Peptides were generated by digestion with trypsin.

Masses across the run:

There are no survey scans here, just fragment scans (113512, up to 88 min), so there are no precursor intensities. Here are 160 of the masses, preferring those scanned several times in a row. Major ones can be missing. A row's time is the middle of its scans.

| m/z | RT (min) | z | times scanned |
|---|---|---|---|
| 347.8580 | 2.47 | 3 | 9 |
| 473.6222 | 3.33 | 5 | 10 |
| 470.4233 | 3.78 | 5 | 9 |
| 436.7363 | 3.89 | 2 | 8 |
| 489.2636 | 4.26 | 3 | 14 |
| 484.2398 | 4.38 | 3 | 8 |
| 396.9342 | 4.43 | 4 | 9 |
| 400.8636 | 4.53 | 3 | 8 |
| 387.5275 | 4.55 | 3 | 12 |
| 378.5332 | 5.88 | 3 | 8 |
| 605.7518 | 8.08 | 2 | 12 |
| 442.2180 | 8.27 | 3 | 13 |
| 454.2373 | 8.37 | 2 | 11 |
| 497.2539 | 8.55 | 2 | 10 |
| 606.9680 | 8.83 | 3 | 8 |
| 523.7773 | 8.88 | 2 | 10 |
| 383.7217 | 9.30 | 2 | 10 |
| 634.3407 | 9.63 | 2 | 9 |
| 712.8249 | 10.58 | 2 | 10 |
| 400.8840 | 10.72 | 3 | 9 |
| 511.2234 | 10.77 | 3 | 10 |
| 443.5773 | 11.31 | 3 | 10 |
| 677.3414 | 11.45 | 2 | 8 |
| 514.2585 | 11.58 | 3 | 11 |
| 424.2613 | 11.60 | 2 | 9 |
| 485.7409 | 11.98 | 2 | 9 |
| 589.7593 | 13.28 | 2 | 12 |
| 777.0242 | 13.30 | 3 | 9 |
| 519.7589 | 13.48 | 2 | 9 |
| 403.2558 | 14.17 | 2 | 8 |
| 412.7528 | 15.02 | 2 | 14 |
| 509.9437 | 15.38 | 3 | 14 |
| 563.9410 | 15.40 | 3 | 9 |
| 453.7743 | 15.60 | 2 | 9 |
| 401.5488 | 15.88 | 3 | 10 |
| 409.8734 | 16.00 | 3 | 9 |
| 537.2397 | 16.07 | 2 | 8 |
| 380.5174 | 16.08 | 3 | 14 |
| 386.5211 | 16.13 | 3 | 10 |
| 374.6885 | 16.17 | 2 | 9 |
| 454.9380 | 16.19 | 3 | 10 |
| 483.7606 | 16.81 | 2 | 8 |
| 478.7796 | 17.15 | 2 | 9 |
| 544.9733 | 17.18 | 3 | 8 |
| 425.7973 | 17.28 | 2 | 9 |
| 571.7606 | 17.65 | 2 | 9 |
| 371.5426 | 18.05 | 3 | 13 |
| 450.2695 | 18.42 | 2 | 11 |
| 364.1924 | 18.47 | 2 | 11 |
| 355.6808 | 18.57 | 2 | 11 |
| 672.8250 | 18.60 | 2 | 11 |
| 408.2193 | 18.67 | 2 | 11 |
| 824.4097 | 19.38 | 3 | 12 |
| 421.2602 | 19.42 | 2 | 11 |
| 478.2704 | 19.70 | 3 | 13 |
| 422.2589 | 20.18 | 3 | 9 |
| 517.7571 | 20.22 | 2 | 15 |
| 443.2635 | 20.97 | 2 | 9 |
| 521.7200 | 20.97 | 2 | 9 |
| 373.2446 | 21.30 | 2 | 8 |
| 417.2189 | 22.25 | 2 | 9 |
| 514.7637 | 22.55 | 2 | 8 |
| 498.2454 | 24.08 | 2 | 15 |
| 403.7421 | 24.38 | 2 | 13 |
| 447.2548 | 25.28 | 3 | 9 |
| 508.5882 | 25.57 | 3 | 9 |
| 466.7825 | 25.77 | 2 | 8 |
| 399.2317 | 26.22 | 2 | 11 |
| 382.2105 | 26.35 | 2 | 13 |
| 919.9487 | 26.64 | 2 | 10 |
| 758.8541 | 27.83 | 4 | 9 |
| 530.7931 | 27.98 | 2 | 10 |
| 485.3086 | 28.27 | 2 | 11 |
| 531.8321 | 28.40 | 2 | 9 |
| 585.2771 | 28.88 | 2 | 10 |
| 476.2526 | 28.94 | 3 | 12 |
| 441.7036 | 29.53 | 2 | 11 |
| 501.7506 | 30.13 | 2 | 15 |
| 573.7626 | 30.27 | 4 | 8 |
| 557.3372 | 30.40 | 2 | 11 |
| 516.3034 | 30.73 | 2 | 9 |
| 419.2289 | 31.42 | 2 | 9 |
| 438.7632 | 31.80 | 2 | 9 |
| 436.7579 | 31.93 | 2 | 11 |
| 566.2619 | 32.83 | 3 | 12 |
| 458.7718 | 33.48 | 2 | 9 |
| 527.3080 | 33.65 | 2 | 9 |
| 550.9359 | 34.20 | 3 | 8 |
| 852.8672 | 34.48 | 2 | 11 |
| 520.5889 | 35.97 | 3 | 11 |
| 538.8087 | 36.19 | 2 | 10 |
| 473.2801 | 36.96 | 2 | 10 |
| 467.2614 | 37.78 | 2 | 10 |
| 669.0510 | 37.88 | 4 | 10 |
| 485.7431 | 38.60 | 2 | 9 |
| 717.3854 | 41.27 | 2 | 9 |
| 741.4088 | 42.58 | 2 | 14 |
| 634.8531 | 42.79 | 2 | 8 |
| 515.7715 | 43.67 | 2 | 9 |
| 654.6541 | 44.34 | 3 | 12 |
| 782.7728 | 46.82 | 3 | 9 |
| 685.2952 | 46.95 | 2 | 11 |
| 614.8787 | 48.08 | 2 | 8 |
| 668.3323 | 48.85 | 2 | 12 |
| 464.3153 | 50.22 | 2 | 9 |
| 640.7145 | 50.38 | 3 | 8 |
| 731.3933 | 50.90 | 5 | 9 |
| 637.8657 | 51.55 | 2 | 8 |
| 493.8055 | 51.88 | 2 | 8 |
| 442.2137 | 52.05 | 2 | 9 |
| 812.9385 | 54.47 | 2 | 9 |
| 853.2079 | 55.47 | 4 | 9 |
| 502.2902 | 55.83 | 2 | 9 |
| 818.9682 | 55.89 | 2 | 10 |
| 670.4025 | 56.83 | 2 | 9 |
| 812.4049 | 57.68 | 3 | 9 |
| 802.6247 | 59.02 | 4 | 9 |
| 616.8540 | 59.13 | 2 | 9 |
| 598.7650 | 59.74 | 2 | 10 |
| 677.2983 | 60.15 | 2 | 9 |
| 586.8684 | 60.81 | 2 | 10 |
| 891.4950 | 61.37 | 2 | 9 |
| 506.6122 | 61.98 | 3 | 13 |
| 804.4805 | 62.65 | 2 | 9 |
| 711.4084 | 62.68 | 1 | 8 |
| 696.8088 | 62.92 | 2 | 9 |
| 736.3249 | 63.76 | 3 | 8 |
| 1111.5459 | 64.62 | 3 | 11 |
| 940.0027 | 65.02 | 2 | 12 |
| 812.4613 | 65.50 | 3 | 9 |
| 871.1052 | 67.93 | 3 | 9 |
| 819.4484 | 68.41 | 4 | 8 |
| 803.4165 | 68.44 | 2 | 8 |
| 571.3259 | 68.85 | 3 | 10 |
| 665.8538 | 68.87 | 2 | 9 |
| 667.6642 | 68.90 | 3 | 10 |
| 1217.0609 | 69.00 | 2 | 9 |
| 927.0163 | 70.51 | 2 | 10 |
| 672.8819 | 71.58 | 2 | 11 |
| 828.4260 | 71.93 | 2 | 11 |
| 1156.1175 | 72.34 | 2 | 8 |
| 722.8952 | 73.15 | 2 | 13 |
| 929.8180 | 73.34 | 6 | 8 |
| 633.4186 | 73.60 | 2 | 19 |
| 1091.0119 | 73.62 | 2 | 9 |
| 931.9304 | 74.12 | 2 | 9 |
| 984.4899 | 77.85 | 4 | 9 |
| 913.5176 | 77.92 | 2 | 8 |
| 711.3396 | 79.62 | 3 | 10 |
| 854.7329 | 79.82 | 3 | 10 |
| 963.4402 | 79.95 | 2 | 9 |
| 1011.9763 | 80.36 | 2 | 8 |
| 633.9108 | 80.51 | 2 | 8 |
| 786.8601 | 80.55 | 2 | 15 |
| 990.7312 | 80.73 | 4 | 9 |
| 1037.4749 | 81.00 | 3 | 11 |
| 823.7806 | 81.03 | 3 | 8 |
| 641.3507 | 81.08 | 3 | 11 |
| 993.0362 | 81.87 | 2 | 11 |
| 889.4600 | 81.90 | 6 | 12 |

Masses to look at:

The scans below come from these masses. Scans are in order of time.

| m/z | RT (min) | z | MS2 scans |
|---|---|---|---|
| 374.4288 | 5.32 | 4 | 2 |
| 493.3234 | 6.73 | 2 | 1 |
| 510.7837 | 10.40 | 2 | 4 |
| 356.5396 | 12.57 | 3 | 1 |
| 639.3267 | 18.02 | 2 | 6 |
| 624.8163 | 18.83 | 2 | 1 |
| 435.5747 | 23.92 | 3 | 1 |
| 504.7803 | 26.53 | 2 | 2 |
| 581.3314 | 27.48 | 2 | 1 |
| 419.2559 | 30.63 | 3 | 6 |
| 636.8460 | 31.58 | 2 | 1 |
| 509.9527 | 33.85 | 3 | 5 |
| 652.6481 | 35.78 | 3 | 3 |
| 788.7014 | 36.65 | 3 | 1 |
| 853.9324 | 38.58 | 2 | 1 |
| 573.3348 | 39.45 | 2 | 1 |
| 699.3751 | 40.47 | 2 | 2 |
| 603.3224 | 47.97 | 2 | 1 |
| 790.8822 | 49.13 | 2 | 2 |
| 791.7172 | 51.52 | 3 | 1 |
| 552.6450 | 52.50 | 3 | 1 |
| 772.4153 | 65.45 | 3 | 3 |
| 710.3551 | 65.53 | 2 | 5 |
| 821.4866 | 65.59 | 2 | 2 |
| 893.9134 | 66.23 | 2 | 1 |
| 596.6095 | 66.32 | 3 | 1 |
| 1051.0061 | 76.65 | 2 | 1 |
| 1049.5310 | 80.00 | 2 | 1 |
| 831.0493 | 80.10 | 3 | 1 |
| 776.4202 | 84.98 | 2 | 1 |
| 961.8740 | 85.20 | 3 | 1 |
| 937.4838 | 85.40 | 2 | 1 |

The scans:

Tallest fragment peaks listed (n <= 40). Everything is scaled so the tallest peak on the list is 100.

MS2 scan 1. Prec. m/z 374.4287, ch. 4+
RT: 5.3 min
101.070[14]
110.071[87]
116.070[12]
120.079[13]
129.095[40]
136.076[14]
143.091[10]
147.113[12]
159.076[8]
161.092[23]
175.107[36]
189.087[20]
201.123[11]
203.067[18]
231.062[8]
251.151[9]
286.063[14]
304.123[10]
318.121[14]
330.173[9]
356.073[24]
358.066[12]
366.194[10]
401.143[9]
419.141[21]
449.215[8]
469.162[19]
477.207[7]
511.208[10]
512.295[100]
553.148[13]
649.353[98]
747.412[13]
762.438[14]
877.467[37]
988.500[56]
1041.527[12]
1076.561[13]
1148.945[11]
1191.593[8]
Peak labels: 512.295: y(4); 649.353: y(5) +H; 762.438: y(6) +I; 877.467: y(7) +D; 1076.561: y(9) +AQ; 1191.593: y(10) +D; 189.087: b(2) +TS; 419.141: b(4) +DD; 988.500: y(8)-NH3; 161.092: a(2); 201.123: internal SI; 203.067: internal SD; 231.062: internal DD; 251.151: internal IH; 101.070: Q immonium; 110.071: H immonium
Proposed sequence: TSDDAQDIHHSIR - high, 99%

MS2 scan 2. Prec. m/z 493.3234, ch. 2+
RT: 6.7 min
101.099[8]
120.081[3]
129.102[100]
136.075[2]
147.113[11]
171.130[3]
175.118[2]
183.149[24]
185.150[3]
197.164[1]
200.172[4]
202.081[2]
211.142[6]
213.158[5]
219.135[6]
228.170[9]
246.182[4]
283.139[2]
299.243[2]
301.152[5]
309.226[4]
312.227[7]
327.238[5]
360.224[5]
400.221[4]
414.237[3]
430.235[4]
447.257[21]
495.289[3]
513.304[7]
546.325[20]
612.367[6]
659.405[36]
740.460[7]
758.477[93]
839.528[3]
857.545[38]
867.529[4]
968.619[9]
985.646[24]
Peak labels: 147.113: y(1) +K; 246.182: y(2) +V; 360.224: y(3) +N; 447.257: y(4) +S; 546.325: y(5) +V; 659.405: y(6) +L; 758.477: y(7) +V; 857.545: y(8) +V; 228.170: b(2) +KV; 327.238: b(3) +V; 740.460: b(7); 839.528: b(8) +V; 129.102: y(1)-H2O; 211.142: b(2)-NH3; 309.226: b(3)-H2O; 299.243: a(3); 985.646: parent; 202.081: internal SN; 213.158: internal VL; 283.139: internal VSN-H2O; 301.152: internal VSN; 312.227: internal VVL; 400.221: internal VSNV; 414.237: internal LVSN
Proposed sequence: KVVLVSNVK - high, 99%

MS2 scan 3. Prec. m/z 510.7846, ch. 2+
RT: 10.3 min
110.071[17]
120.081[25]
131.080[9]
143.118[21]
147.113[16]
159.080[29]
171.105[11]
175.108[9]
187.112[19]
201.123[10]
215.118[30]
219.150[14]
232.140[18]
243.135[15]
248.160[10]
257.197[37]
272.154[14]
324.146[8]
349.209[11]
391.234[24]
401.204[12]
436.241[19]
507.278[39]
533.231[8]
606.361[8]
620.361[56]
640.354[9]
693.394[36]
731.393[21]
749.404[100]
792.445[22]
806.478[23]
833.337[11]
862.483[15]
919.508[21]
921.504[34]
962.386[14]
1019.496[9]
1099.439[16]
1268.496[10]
Peak labels: 147.113: y(1) +K; 248.160: y(2) +T; 349.209: y(3) +T; 436.241: y(4) +S; 507.278: y(5) +A; 620.361: y(6) +I; 749.404: y(7) +E; 862.483: y(8) +I; 919.508: y(9) +G; 401.204: b(4); 731.393: y(7)-H2O; 131.080: a(2)
Proposed sequence: TGIEIASTTK - high, 99%

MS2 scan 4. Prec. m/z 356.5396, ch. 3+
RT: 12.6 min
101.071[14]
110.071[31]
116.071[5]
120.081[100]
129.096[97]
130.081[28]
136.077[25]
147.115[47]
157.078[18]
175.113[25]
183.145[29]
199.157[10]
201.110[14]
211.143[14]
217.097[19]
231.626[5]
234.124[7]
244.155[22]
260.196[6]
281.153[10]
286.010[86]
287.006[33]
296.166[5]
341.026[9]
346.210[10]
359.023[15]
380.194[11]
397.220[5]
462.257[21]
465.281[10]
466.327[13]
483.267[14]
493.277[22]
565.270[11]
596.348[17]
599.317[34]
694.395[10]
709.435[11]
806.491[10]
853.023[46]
Peak labels: 147.115: y(1) +K; 346.210: y(4) +AGA; 483.267: y(5) +H; 596.348: y(6) +L; 709.435: y(7) +L; 806.491: y(8) +P; 397.220: b(7)^2+; 234.124: a(2); 110.071: H immonium; 120.081: F immonium
Proposed sequence: FNPLLHAGAK - high, 99%

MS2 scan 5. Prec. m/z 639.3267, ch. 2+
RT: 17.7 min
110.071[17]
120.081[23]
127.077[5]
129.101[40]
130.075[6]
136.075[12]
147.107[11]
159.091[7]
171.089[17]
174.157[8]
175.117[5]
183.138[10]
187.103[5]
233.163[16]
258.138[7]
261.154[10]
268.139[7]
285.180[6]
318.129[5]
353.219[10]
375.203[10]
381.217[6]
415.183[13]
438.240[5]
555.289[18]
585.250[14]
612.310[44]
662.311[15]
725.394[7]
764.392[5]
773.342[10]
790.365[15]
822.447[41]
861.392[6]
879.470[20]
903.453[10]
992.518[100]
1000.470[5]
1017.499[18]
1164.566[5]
Peak labels: 662.311: y(6); 790.365: y(7) +Q; 903.453: y(8) +L; 1017.499: y(9) +N; 1164.566: y(10) +F; 375.203: b(3) +IFN; 129.101: y(1)-H2O; 773.342: y(7)-NH3; 1000.470: y(9)-NH3; 233.163: a(2); 120.081: F immonium
Proposed sequence: IFNLQSNANEK - high, 99%

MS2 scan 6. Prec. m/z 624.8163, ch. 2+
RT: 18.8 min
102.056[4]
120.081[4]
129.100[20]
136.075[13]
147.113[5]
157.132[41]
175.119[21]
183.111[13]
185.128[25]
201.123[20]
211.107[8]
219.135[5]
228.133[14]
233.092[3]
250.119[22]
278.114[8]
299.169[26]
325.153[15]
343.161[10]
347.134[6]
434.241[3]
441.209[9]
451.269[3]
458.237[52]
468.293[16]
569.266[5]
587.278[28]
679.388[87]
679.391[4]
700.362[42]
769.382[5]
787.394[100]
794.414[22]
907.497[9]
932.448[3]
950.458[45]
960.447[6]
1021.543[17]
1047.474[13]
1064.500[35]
Peak labels: 175.119: y(1) +R; 458.237: y(4) +PAD; 587.278: y(5) +E; 700.362: y(6) +I; 787.394: y(7) +S; 950.458: y(8) +Y; 1064.500: y(9) +N; 185.128: b(2) +AL; 299.169: b(3) +N; 441.209: y(4)-NH3; 569.266: y(5)-H2O; 769.382: y(7)-H2O; 932.448: y(8)-H2O; 1047.474: y(9)-NH3; 157.132: a(2); 183.111: internal SI-H2O; 201.123: internal SI; 228.133: internal LN; 250.119: internal NY-CO; 278.114: internal NY; 102.056: E immonium; 136.075: Y immonium
Proposed sequence: ALNYSIEPADR - high, 99%
Probable second peptide in the scan: EVNLDPNPPVR (2+, m/z 625.33): 343.161: b(3); 468.293: y(4); 679.388: y(6); 794.414: y(7); 907.497: y(8); 1021.543: y(9)

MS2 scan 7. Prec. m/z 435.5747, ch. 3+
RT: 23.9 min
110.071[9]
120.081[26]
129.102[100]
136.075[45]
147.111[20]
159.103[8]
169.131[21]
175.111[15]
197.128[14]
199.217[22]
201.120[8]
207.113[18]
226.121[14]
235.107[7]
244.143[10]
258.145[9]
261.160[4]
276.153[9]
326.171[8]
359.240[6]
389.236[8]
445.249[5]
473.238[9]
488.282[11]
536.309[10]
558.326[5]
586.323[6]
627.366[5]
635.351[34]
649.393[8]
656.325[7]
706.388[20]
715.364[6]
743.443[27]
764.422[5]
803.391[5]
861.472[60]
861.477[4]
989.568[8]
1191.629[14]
Peak labels: 147.111: y(1) +K; 276.153: y(2) +E; 389.236: y(3) +L; 536.309: y(4) +F; 649.393: y(5) +I; 764.422: y(6) +D; 861.472: y(7) +P; 989.568: y(8) +K; 1191.629: y(10) +SD; 201.120: b(2) +LS; 656.325: b(6); 129.102: y(1)-H2O; 258.145: y(2)-H2O; 326.171: internal PDI; 473.238: internal PDIF; 586.323: internal PDIFL; 715.364: internal PDIFLE; 120.081: F immonium
Proposed sequence: LSDKPDIFLEK - high, 99%

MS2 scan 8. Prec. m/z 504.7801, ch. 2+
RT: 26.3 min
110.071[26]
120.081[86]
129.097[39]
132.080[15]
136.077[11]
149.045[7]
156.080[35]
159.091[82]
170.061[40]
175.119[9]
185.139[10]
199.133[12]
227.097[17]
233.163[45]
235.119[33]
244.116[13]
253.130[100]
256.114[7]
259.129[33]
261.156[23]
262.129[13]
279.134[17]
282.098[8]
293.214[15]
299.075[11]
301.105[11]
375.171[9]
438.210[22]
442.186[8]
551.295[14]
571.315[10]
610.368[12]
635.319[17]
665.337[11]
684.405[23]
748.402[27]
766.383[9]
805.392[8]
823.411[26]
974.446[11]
Peak labels: 261.156: b(2) +FL; 635.319: b(5) +INM(+15.99); 748.402: b(6) +I; 684.405: y(6)-CH4SO; 233.163: a(2); 375.171: internal INM(+15.99); 120.081: F immonium
Proposed sequence: FLINM(+15.99)INK - very low, 35%; other - medium, 65%

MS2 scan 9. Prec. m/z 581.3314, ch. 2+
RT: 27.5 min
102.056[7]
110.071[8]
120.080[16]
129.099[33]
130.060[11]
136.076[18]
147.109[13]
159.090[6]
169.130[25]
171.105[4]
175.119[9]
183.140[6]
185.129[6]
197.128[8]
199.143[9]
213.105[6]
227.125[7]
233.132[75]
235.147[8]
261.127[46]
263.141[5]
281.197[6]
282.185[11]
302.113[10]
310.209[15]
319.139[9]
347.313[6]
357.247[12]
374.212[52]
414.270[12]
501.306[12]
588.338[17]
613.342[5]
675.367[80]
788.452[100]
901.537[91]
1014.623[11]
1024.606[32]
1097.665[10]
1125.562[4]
Peak labels: 357.247: y(3) +PIK; 414.270: y(4) +G; 501.306: y(5) +S; 588.338: y(6) +S; 675.367: y(7) +S; 788.452: y(8) +I; 901.537: y(9) +L; 1014.623: y(10) +L; 261.127: b(2) +M(+15.99)L; 374.212: b(3) +L; 197.128: b(2)-CH4SO; 233.132: a(2)
Proposed sequence: M(+15.99)LLISSSGPIK - high, 99%

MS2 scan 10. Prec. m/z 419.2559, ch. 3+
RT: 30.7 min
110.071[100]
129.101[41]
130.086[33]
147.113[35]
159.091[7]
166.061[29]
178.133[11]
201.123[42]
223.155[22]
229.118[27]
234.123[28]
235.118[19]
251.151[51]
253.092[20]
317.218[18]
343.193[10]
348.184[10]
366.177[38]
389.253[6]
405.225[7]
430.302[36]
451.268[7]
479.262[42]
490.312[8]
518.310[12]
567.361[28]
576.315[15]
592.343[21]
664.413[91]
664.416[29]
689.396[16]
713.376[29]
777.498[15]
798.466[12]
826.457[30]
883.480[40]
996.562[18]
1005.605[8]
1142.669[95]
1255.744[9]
Peak labels: 147.113: y(1) +K; 317.218: y(3) +GI; 430.302: y(4) +L; 567.361: y(5) +H; 664.413: y(6) +P; 777.498: y(7) +L; 389.253: y(7)^2+; 1005.605: y(9) +DI; 1142.669: y(10) +H; 251.151: b(2) +LH; 366.177: b(3) +D; 479.262: b(4) +I; 592.343: b(5) +L; 689.396: b(6) +P; 826.457: b(7) +H; 996.562: b(9) +LG; 129.101: y(1)-H2O; 130.086: y(1)-NH3; 223.155: a(2); 451.268: a(4); 798.466: a(7); 1255.744: parent; 201.123: internal DI-CO; 229.118: internal DI; 235.118: internal PH; 253.092: internal HD; 405.225: internal PHLG; 518.310: internal PHLGI; 110.071: H immonium
Proposed sequence: LHDILPHLGIK - high, 99%

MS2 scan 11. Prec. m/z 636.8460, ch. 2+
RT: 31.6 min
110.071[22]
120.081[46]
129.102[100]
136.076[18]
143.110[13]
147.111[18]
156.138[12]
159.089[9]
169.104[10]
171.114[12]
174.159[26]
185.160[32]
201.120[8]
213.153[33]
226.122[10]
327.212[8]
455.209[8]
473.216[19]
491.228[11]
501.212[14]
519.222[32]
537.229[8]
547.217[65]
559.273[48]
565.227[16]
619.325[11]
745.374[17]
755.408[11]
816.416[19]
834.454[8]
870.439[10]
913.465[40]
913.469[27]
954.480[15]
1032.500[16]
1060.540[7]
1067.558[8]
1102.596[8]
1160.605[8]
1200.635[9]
Peak labels: 147.111: y(1) +K; 559.273: y(5); 745.374: y(7) +SV; 816.416: y(8) +A; 913.465: y(9) +P; 1060.540: y(10) +F; 129.102: y(1)-H2O; 120.081: F immonium
Proposed sequence: VLFPASVPADEK - high, 99%

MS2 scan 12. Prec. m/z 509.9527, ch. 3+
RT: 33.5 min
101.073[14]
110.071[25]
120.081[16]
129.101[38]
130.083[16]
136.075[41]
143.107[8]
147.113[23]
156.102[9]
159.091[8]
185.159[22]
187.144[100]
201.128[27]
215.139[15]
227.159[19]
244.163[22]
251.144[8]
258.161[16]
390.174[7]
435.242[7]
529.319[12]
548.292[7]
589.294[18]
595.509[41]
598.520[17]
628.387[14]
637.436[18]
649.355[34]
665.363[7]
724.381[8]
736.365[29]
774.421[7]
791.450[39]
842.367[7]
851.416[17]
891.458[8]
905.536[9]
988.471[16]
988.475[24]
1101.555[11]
Peak labels: 147.113: y(1) +K; 649.355: y(5); 851.416: y(7) +SD; 988.475: y(8) +H; 1101.555: y(9) +L; 215.139: b(2) +TL; 129.101: y(1)-H2O; 187.144: a(2); 110.071: H immonium; 136.075: Y immonium
Proposed sequence: TLVILHSDPEYLK - high, 99%

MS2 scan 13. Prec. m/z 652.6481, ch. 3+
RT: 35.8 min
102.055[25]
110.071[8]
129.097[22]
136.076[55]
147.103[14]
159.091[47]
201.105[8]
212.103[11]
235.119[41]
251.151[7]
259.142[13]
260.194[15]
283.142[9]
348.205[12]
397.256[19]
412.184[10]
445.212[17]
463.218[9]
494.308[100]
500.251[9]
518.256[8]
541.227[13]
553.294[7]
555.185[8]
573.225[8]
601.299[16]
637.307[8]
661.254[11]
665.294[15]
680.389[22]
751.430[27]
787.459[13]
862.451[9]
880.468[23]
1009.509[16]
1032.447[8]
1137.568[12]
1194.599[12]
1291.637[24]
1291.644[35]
Peak labels: 260.194: y(2) +IK; 397.256: y(3) +H; 494.308: y(4) +P; 680.389: y(5) +W; 751.430: y(6) +A; 880.468: y(7) +E; 1009.509: y(8) +E; 1137.568: y(10) +GA; 1194.599: y(11) +G; 1291.644: y(12) +P; 518.256: b(5); 665.294: b(6) +M(+15.99); 862.451: y(7)-H2O; 500.251: b(5)-H2O; 601.299: b(6)-CH4SO; 212.103: internal PGG; 235.119: internal PH; 251.151: internal HI; 283.142: internal PGGA; 348.205: internal PHI; 412.184: internal PGGAE; 445.212: internal PSLM(+15.99); 541.227: internal PGGAEE; 102.055: E immonium; 110.071: H immonium; 136.076: Y immonium; 159.091: W immonium
Proposed sequence: YGPSLM(+15.99)PGGAEEAWPHIK - high, 99%

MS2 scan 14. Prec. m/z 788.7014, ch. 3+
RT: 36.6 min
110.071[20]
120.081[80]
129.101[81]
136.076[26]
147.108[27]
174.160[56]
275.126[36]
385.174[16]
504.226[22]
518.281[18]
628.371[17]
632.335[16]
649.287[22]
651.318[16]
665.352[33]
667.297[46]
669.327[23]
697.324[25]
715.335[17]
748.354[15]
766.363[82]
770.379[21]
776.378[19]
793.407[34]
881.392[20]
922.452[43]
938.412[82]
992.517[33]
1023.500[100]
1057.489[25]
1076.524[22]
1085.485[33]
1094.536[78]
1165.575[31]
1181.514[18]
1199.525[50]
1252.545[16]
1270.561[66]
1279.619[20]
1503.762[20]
Peak labels: 518.281: y(4); 665.352: y(5) +F; 793.407: y(6) +Q; 922.452: y(7) +E; 1023.500: y(8) +T; 1094.536: y(9) +A; 1165.575: y(10) +A; 1279.619: y(11) +N; 697.324: y(18)^3+; 275.126: b(2) +HH; 667.297: b(5) +QTY; 766.363: b(6) +V; 881.392: b(7) +N(+0.98); 938.412: b(8) +G; 1085.485: b(9) +F; 1199.525: b(10) +N; 1270.561: b(11) +A; 129.101: y(1)-H2O; 776.378: y(6)-NH3; 1076.524: y(9)-H2O; 385.174: b(3)-H2O; 649.287: b(5)-H2O; 748.354: b(6)-H2O; 1181.514: b(10)-H2O; 1252.545: b(11)-H2O; 1057.489: a(9); 110.071: H immonium; 120.081: F immonium; 136.076: Y immonium
Proposed sequence: HHQTYVN(+0.98)GFNAATEQFEELK - high, 99%

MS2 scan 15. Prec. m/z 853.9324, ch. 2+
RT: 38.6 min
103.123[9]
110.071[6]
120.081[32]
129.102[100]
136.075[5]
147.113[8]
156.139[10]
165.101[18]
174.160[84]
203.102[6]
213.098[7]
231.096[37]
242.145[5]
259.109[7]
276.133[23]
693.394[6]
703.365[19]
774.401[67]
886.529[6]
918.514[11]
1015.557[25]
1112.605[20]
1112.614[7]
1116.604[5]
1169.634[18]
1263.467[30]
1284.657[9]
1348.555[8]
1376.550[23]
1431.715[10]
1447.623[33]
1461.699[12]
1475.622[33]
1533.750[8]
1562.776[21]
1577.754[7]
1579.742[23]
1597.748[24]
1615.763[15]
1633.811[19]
Peak labels: 147.113: y(1) +K; 693.394: y(7); 918.514: y(9) +PQ; 1015.557: y(10) +P; 1112.614: y(11) +P; 1169.634: y(12) +G; 1284.657: y(13) +D; 1431.715: y(14) +F; 276.133: b(2) +FQ; 129.102: y(1)-H2O; 259.109: b(2)-NH3; 120.081: F immonium; 136.075: Y immonium
Proposed sequence: FQFDGPPPQAGAIYAK - high, 99%

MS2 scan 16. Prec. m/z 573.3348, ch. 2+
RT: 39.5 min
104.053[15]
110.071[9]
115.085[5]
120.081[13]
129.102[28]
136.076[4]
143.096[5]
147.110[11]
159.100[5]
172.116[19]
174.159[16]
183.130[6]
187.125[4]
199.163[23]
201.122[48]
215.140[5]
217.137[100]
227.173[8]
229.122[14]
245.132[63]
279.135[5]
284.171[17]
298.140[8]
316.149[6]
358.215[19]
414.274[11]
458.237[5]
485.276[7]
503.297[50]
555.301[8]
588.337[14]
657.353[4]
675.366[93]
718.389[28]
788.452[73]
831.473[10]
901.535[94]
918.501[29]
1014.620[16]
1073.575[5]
Relative to scan 9, this peptide measures about 15.99 Da lighter. Shared peaks include that scan's y(4), y(6), y(7), y(8), y(9) and y(10). Moved by the same mass: that scan's b(2) to 245.132, b(3) to 358.215.
Peak labels: 414.274: y(4); 588.337: y(6) +SS; 675.366: y(7) +S; 788.452: y(8) +I; 901.535: y(9) +L; 1014.620: y(10) +L; 245.132: b(2) +ML; 358.215: b(3) +L; 129.102: y(1)-H2O; 657.353: y(7)-H2O; 217.137: a(2); 201.122: internal IS; 227.173: internal LL; 104.053: M immonium
Proposed sequence: MLLISSSGPIK - high, 99%

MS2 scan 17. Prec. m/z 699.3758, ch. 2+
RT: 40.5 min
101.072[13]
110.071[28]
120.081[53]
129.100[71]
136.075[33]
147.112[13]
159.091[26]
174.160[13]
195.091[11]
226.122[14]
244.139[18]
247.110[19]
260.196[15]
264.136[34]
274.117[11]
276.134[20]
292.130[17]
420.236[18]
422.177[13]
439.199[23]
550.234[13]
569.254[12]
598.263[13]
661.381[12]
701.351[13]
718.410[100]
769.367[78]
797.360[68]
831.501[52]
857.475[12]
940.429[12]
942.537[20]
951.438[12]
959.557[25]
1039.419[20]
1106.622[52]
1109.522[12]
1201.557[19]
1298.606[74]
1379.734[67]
Peak labels: 147.112: y(1) +K; 661.381: y(7); 718.410: y(8) +G; 831.501: y(9) +I; 959.557: y(10) +Q; 1106.622: y(11) +F; 292.130: b(2) +QY; 439.199: b(3) +F; 942.537: y(10)-NH3; 274.117: b(2)-H2O; 422.177: b(3)-NH3; 550.234: b(4)-NH3; 101.072: a(1); 264.136: a(2); 276.134: internal FQ; 120.081: F immonium; 136.075: Y immonium
Proposed sequence: QYFQIGGAISSVK - high, 99%

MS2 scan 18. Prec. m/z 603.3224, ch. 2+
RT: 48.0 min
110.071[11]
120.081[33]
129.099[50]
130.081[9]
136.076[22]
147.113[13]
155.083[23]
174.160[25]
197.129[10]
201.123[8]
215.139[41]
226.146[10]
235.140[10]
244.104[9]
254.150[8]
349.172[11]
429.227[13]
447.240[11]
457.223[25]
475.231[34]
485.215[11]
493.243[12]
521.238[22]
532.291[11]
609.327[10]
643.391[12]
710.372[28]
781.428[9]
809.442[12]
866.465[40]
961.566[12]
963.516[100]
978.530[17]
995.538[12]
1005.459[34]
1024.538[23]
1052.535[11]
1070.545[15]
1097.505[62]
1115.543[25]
Peak labels: 147.113: y(1) +K; 349.172: y(3) +SN(+0.98); 609.327: y(5) +FL; 710.372: y(6) +T; 809.442: y(7) +V; 866.465: y(8) +G; 963.516: y(9) +P; 215.139: a(2); 254.150: internal PGV; 120.081: F immonium
Proposed sequence: ELPGVTFLSN(+0.98)K - high, 98%

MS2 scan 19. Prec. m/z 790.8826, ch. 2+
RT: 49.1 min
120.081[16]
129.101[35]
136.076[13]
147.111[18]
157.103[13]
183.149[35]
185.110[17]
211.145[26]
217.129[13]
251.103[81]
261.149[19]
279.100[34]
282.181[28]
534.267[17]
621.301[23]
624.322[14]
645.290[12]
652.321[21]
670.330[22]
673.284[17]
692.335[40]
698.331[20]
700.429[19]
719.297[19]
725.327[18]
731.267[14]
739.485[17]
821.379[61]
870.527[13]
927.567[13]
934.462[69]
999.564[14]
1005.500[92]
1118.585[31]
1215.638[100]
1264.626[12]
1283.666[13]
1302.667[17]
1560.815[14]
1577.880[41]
Peak labels: 147.111: y(1) +K; 534.267: y(4) +SWN; 621.301: y(5) +S; 692.335: y(6) +A; 821.379: y(7) +E; 934.462: y(8) +L; 1005.500: y(9) +A; 1118.585: y(10) +L; 1215.638: y(11) +P; 1302.667: y(12) +S; 279.100: b(2) +DY; 129.101: y(1)-H2O; 251.103: a(2); 183.149: internal PL-CO; 211.145: internal PL; 282.181: internal PLA; 136.076: Y immonium
Proposed sequence: DYSPLALEASSWNK - high, 99%

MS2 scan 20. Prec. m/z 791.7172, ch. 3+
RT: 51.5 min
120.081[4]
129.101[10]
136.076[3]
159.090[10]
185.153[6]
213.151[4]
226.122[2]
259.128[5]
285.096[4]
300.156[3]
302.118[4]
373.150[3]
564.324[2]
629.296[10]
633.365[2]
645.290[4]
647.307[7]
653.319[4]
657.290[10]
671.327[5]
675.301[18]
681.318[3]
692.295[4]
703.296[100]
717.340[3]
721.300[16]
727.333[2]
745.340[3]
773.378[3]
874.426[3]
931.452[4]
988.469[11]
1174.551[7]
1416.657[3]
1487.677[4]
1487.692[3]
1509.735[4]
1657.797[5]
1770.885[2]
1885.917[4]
Peak labels: 874.426: y(7); 931.452: y(8) +G; 988.469: y(9) +G; 1174.551: y(10) +W; 1416.657: y(12) +NQ; 1487.692: y(13) +A; 1657.797: y(15) +AV; 1770.885: y(16) +I; 1885.917: y(17) +D; 302.118: b(2) +WD; 373.150: b(3) +A; 159.090: W immonium
Proposed sequence: WDALDIAVANQWGGPESEEKR via the M+2 peak - high, 99%

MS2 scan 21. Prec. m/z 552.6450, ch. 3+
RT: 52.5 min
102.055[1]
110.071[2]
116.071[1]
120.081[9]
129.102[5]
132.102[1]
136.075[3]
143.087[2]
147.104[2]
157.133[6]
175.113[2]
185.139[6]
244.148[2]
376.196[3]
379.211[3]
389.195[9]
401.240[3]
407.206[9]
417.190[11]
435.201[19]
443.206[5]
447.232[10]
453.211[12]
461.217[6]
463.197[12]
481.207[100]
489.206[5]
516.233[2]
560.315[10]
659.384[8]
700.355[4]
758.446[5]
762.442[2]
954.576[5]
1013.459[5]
Peak labels: 376.196: y(3) +SNR; 447.232: y(4) +A; 560.315: y(5) +L; 659.384: y(6) +V; 758.446: y(7) +V; 954.576: y(9) +PV; 516.233: b(5); 700.355: b(7) +IA; 157.133: a(2); 102.055: E immonium
Proposed sequence: ALESDIAPVVVLASNR via the M+2 peak - fairly high, 90%

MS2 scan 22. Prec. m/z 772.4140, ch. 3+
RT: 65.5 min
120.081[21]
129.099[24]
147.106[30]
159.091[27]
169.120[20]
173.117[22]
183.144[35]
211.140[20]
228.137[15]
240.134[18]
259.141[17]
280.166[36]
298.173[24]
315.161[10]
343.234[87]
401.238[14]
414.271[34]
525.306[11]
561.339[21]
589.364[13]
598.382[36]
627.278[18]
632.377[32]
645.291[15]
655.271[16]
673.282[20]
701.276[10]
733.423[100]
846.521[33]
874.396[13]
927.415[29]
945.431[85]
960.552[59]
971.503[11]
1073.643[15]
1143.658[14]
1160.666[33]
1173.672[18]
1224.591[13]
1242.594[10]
Peak labels: 343.234: y(3) +PVK; 414.271: y(4) +A; 561.339: y(5) +F; 632.377: y(6) +A; 733.423: y(7) +T; 960.552: y(9) +NI; 1073.643: y(10) +L; 1160.666: y(11) +S; 874.396: b(7); 945.431: b(8) +A; 1242.594: b(11) +PLS; 927.415: b(8)-H2O; 1224.591: b(11)-H2O; 525.306: internal PLSLN; 120.081: F immonium; 159.091: W immonium
Proposed sequence: WDDKEVTAPLSLNITAFAPVK - high, 99%

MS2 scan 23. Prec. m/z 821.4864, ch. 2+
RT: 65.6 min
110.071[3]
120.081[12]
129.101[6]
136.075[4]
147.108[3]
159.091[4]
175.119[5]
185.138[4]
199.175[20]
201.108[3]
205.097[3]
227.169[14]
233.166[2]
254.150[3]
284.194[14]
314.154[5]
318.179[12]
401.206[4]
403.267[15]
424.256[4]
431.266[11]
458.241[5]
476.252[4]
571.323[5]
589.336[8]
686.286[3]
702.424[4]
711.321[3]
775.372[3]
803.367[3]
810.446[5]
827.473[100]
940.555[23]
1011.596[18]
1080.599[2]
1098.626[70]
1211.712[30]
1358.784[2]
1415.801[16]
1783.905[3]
Peak labels: 175.119: y(1) +R; 827.473: y(7); 940.555: y(8) +I; 1011.596: y(9) +A; 1098.626: y(10) +S; 1211.712: y(11) +I; 1358.784: y(12) +F; 1415.801: y(13) +G; 284.194: b(3) +LIG; 431.266: b(4) +F; 702.424: b(7) +ISA; 810.446: y(7)-NH3; 205.097: internal GF; 318.179: internal IGF; 120.081: F immonium
Proposed sequence: LIGFISAIPTNLQVR - high, 99%

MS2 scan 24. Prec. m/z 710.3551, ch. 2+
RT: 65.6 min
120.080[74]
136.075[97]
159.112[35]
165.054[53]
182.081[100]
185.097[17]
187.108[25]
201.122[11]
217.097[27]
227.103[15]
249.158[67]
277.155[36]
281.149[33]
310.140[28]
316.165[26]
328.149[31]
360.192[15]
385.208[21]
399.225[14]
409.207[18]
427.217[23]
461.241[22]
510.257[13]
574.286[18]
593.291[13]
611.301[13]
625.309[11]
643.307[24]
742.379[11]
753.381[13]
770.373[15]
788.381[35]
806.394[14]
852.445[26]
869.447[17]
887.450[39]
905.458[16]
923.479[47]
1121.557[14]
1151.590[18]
Peak labels: 182.081: y(1) +Y; 281.149: y(2) +V; 277.155: b(2) +LY; 806.394: b(7); 905.458: b(8) +V; 360.192: b(3)-H2O; 461.241: b(4)-H2O; 788.381: b(7)-H2O; 887.450: b(8)-H2O; 1121.557: b(10)-H2O; 249.158: a(2); 159.112: internal SV-CO; 187.108: internal SV; 201.122: internal TV; 227.103: internal PE; 310.140: internal TPE-H2O; 328.149: internal TPE; 427.217: internal PETV; 574.286: internal PETVF; 120.080: F immonium; 136.075: Y immonium
Proposed sequence: LYTTPETVFSVY - fairly high, 90%

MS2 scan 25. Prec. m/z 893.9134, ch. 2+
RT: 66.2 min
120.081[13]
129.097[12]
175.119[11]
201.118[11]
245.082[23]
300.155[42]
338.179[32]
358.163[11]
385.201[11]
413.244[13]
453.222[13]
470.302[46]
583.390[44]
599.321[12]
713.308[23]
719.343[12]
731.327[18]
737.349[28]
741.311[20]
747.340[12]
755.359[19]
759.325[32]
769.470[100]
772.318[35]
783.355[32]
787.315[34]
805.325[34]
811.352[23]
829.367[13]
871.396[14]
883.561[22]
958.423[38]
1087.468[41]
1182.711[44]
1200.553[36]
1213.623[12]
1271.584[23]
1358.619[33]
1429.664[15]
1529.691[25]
Peak labels: 175.119: y(1) +R; 338.179: y(2) +Y; 772.318: y(6); 871.396: y(7) +V; 958.423: y(8) +S; 1087.468: y(9) +E; 1200.553: y(10) +L; 1271.584: y(11) +A; 1358.619: y(12) +S; 1429.664: y(13) +A; 358.163: b(3) +EDI; 300.155: internal DIA; 120.081: F immonium
Proposed sequence: EDIASALESVGFDDYR - high, 99%

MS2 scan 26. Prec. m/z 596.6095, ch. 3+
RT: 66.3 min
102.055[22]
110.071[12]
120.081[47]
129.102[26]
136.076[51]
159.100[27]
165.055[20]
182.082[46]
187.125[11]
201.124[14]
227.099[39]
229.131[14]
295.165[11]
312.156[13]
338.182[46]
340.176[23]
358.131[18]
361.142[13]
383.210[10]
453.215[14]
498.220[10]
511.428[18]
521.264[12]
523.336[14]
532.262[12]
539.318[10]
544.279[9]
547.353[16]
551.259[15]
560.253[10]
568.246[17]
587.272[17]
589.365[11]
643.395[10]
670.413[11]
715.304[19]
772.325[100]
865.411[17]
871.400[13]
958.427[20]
Peak labels: 338.182: y(2) +YR; 453.215: y(3) +D; 568.246: y(4) +D; 715.304: y(5) +F; 772.325: y(6) +G; 871.400: y(7) +V; 958.427: y(8) +S; 587.272: b(6); 498.220: b(5)-H2O; 102.055: a(1); 120.081: F immonium; 136.076: Y immonium
Proposed sequence: EDIASALESVGFDDYR via the M+1 peak - high, 99%

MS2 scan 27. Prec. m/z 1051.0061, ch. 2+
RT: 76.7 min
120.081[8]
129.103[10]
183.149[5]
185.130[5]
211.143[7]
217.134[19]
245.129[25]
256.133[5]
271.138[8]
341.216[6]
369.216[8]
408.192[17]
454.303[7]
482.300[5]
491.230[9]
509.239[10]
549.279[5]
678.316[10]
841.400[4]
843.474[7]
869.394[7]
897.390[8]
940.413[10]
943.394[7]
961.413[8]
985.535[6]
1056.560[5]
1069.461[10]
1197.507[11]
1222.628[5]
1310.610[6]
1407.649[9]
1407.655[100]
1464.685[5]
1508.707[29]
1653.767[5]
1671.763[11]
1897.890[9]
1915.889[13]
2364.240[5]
Peak labels: 549.279: y(4); 678.316: y(5) +E; 940.413: y(7) +FD; 1069.461: y(8) +E; 1197.507: y(9) +Q; 1310.610: y(10) +L; 1407.655: y(11) +P; 1508.707: y(12) +T; 1671.763: y(13) +Y; 1915.889: y(15) +PF; 185.130: b(2) +LA; 1653.767: y(13)-H2O; 1897.890: y(15)-H2O; 183.149: internal PL-CO; 211.143: internal PL; 217.134: internal PF-CO; 245.129: internal PF; 408.192: internal PFY; 509.239: internal PFYT; 120.081: F immonium
Proposed sequence: LAPFYTPLQEFDESWTR via the M+1 peak - high, 99%

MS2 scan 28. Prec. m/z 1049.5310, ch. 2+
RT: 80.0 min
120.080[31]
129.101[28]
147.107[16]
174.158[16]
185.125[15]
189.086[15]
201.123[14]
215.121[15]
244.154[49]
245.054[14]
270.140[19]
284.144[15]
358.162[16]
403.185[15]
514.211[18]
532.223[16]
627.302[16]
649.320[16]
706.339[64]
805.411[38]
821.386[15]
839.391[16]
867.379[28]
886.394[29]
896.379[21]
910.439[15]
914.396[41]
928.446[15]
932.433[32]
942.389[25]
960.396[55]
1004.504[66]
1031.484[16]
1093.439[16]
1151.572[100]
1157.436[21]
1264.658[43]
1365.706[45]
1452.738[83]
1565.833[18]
Peak labels: 649.320: y(5); 706.339: y(6) +G; 805.411: y(7) +V; 1004.504: y(9) +AQ; 1151.572: y(10) +F; 1264.658: y(11) +L; 1365.706: y(12) +T; 1452.738: y(13) +S; 1565.833: y(14) +L; 189.086: b(2) +TS; 403.185: b(4) +VD; 532.223: b(5) +E; 129.101: y(1)-H2O; 514.211: b(5)-H2O; 627.302: b(6)-H2O; 201.123: internal LS; 358.162: internal DEL; 120.080: F immonium
Proposed sequence: TSVDELSTLFAQVGFEEPK via the M+1 peak - high, 99%

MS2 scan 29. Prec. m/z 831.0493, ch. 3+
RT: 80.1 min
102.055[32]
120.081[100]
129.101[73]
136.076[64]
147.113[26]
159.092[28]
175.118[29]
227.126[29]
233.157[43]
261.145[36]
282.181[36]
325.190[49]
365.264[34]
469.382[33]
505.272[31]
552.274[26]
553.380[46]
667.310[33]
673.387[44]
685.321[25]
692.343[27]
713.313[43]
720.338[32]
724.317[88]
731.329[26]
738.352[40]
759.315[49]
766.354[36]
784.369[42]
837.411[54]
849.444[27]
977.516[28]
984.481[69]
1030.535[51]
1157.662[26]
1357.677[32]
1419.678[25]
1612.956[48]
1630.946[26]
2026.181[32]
Peak labels: 147.113: y(1) +K; 673.387: y(6); 1030.535: y(9) +EEV; 129.101: y(1)-H2O; 692.343: y(12)-H2O^2+; 102.055: a(1); 159.092: W immonium
Proposed sequence: EEENWSTDPEEIEEVVQDAIK via the M+2 peak - low, 60%; other - low, 40%

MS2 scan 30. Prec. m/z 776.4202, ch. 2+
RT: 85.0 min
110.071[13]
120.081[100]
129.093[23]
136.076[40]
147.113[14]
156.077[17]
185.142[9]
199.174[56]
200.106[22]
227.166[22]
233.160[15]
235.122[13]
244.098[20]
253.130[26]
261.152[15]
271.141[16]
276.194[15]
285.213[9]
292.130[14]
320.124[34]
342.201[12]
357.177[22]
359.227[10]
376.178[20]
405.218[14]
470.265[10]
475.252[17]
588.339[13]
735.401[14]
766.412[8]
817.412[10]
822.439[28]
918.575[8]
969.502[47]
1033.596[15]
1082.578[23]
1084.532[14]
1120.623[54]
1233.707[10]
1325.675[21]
Peak labels: 147.113: y(1) +K; 376.178: y(3) +ND; 475.252: y(4) +V; 588.339: y(5) +L; 735.401: y(6) +F; 822.439: y(7) +S; 969.502: y(8) +F; 1082.578: y(9) +L; 1325.675: y(11) +DQ; 342.201: b(3) +LID; 470.265: b(4) +Q; 357.177: internal IDQ; 120.081: F immonium
Proposed sequence: LIDQLFSFLVNDK - fairly high, 90%

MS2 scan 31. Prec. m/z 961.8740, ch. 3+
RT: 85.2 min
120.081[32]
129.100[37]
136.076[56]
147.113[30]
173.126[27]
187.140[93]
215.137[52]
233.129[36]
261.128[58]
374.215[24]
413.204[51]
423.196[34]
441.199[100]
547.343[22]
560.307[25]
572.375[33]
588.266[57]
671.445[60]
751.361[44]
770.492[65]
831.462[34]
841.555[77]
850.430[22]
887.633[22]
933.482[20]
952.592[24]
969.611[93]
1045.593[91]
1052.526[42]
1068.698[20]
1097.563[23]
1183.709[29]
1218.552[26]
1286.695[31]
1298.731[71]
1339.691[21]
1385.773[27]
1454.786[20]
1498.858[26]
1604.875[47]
Peak labels: 147.113: y(1) +K; 572.375: y(5); 671.445: y(6) +V; 841.555: y(8) +AV; 969.611: y(9) +Q; 1068.698: y(10) +V; 1183.709: y(11) +D; 1298.731: y(12) +D; 1498.858: y(14) +SI; 215.137: b(2) +TI; 1045.593: b(9); 1286.695: b(12) +PSG; 1385.773: b(13) +V; 952.592: y(9)-NH3; 560.307: b(5)-H2O; 1454.786: b(14)-H2O; 136.076: Y immonium
Proposed sequence: TIYSLKPELPSGVSIDDVQAVVQAIIK - fairly high, 90%

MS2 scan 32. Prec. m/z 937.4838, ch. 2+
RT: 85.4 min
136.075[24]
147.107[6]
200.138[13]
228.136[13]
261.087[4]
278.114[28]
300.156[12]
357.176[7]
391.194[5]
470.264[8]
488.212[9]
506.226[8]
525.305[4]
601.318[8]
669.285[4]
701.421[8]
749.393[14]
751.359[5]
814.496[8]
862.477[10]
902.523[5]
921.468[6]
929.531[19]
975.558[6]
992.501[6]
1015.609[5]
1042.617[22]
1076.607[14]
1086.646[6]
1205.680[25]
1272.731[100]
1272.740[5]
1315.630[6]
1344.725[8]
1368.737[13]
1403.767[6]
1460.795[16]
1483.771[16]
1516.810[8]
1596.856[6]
Peak labels: 701.421: y(6); 929.531: y(8) +DI; 1042.617: y(9) +L; 1205.680: y(10) +Y; 1368.737: y(11) +Y; 1483.771: y(12) +D; 1596.856: y(13) +L; 278.114: b(2) +YN; 391.194: b(3) +L; 506.226: b(4) +D; 669.285: b(5) +Y; 261.087: b(2)-NH3; 488.212: b(4)-H2O; 200.138: internal NL-CO; 228.136: internal NL; 357.176: internal VEQ; 470.264: internal IVEQ; 136.075: Y immonium
Proposed sequence: YNLDYYLDIVEQVVK - high, 99%

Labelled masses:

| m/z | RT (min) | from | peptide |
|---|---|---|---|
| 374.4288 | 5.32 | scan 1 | TSDDAQDIHHSIR |
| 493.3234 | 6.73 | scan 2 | KVVLVSNVK |
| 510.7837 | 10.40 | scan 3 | TGIEIASTTK |
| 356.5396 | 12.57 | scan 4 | FNPLLHAGAK |
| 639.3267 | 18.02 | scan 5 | IFNLQSNANEK |
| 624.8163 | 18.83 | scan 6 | ALNYSIEPADR |
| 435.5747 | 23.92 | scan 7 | LSDKPDIFLEK |
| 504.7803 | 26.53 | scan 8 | FLINM(+15.99)INK (only a guess) |
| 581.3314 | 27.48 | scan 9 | M(+15.99)LLISSSGPIK |
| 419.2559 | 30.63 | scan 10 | LHDILPHLGIK |
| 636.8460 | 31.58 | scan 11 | VLFPASVPADEK |
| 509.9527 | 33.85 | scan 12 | TLVILHSDPEYLK |
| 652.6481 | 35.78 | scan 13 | YGPSLM(+15.99)PGGAEEAWPHIK |
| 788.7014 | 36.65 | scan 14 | HHQTYVN(+0.98)GFNAATEQFEELK |
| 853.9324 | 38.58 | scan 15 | FQFDGPPPQAGAIYAK |
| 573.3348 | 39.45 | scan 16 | MLLISSSGPIK |
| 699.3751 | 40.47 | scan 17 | QYFQIGGAISSVK |
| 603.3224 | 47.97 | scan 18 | ELPGVTFLSN(+0.98)K |
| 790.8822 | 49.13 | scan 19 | DYSPLALEASSWNK |
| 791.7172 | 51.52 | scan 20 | WDALDIAVANQWGGPESEEKR via the M+2 peak |
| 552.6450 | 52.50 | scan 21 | ALESDIAPVVVLASNR via the M+2 peak |
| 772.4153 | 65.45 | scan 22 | WDDKEVTAPLSLNITAFAPVK |
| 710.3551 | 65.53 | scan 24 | LYTTPETVFSVY |
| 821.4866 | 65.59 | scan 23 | LIGFISAIPTNLQVR |
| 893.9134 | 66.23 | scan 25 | EDIASALESVGFDDYR |
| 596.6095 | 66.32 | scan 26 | EDIASALESVGFDDYR via the M+1 peak |
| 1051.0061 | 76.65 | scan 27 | LAPFYTPLQEFDESWTR via the M+1 peak |
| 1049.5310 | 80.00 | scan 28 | TSVDELSTLFAQVGFEEPK via the M+1 peak |
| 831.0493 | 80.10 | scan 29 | EEENWSTDPEEIEEVVQDAIK via the M+2 peak (uncertain) |
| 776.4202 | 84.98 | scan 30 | LIDQLFSFLVNDK |
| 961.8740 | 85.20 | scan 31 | TIYSLKPELPSGVSIDDVQAVVQAIIK |
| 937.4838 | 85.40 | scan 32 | YNLDYYLDIVEQVVK |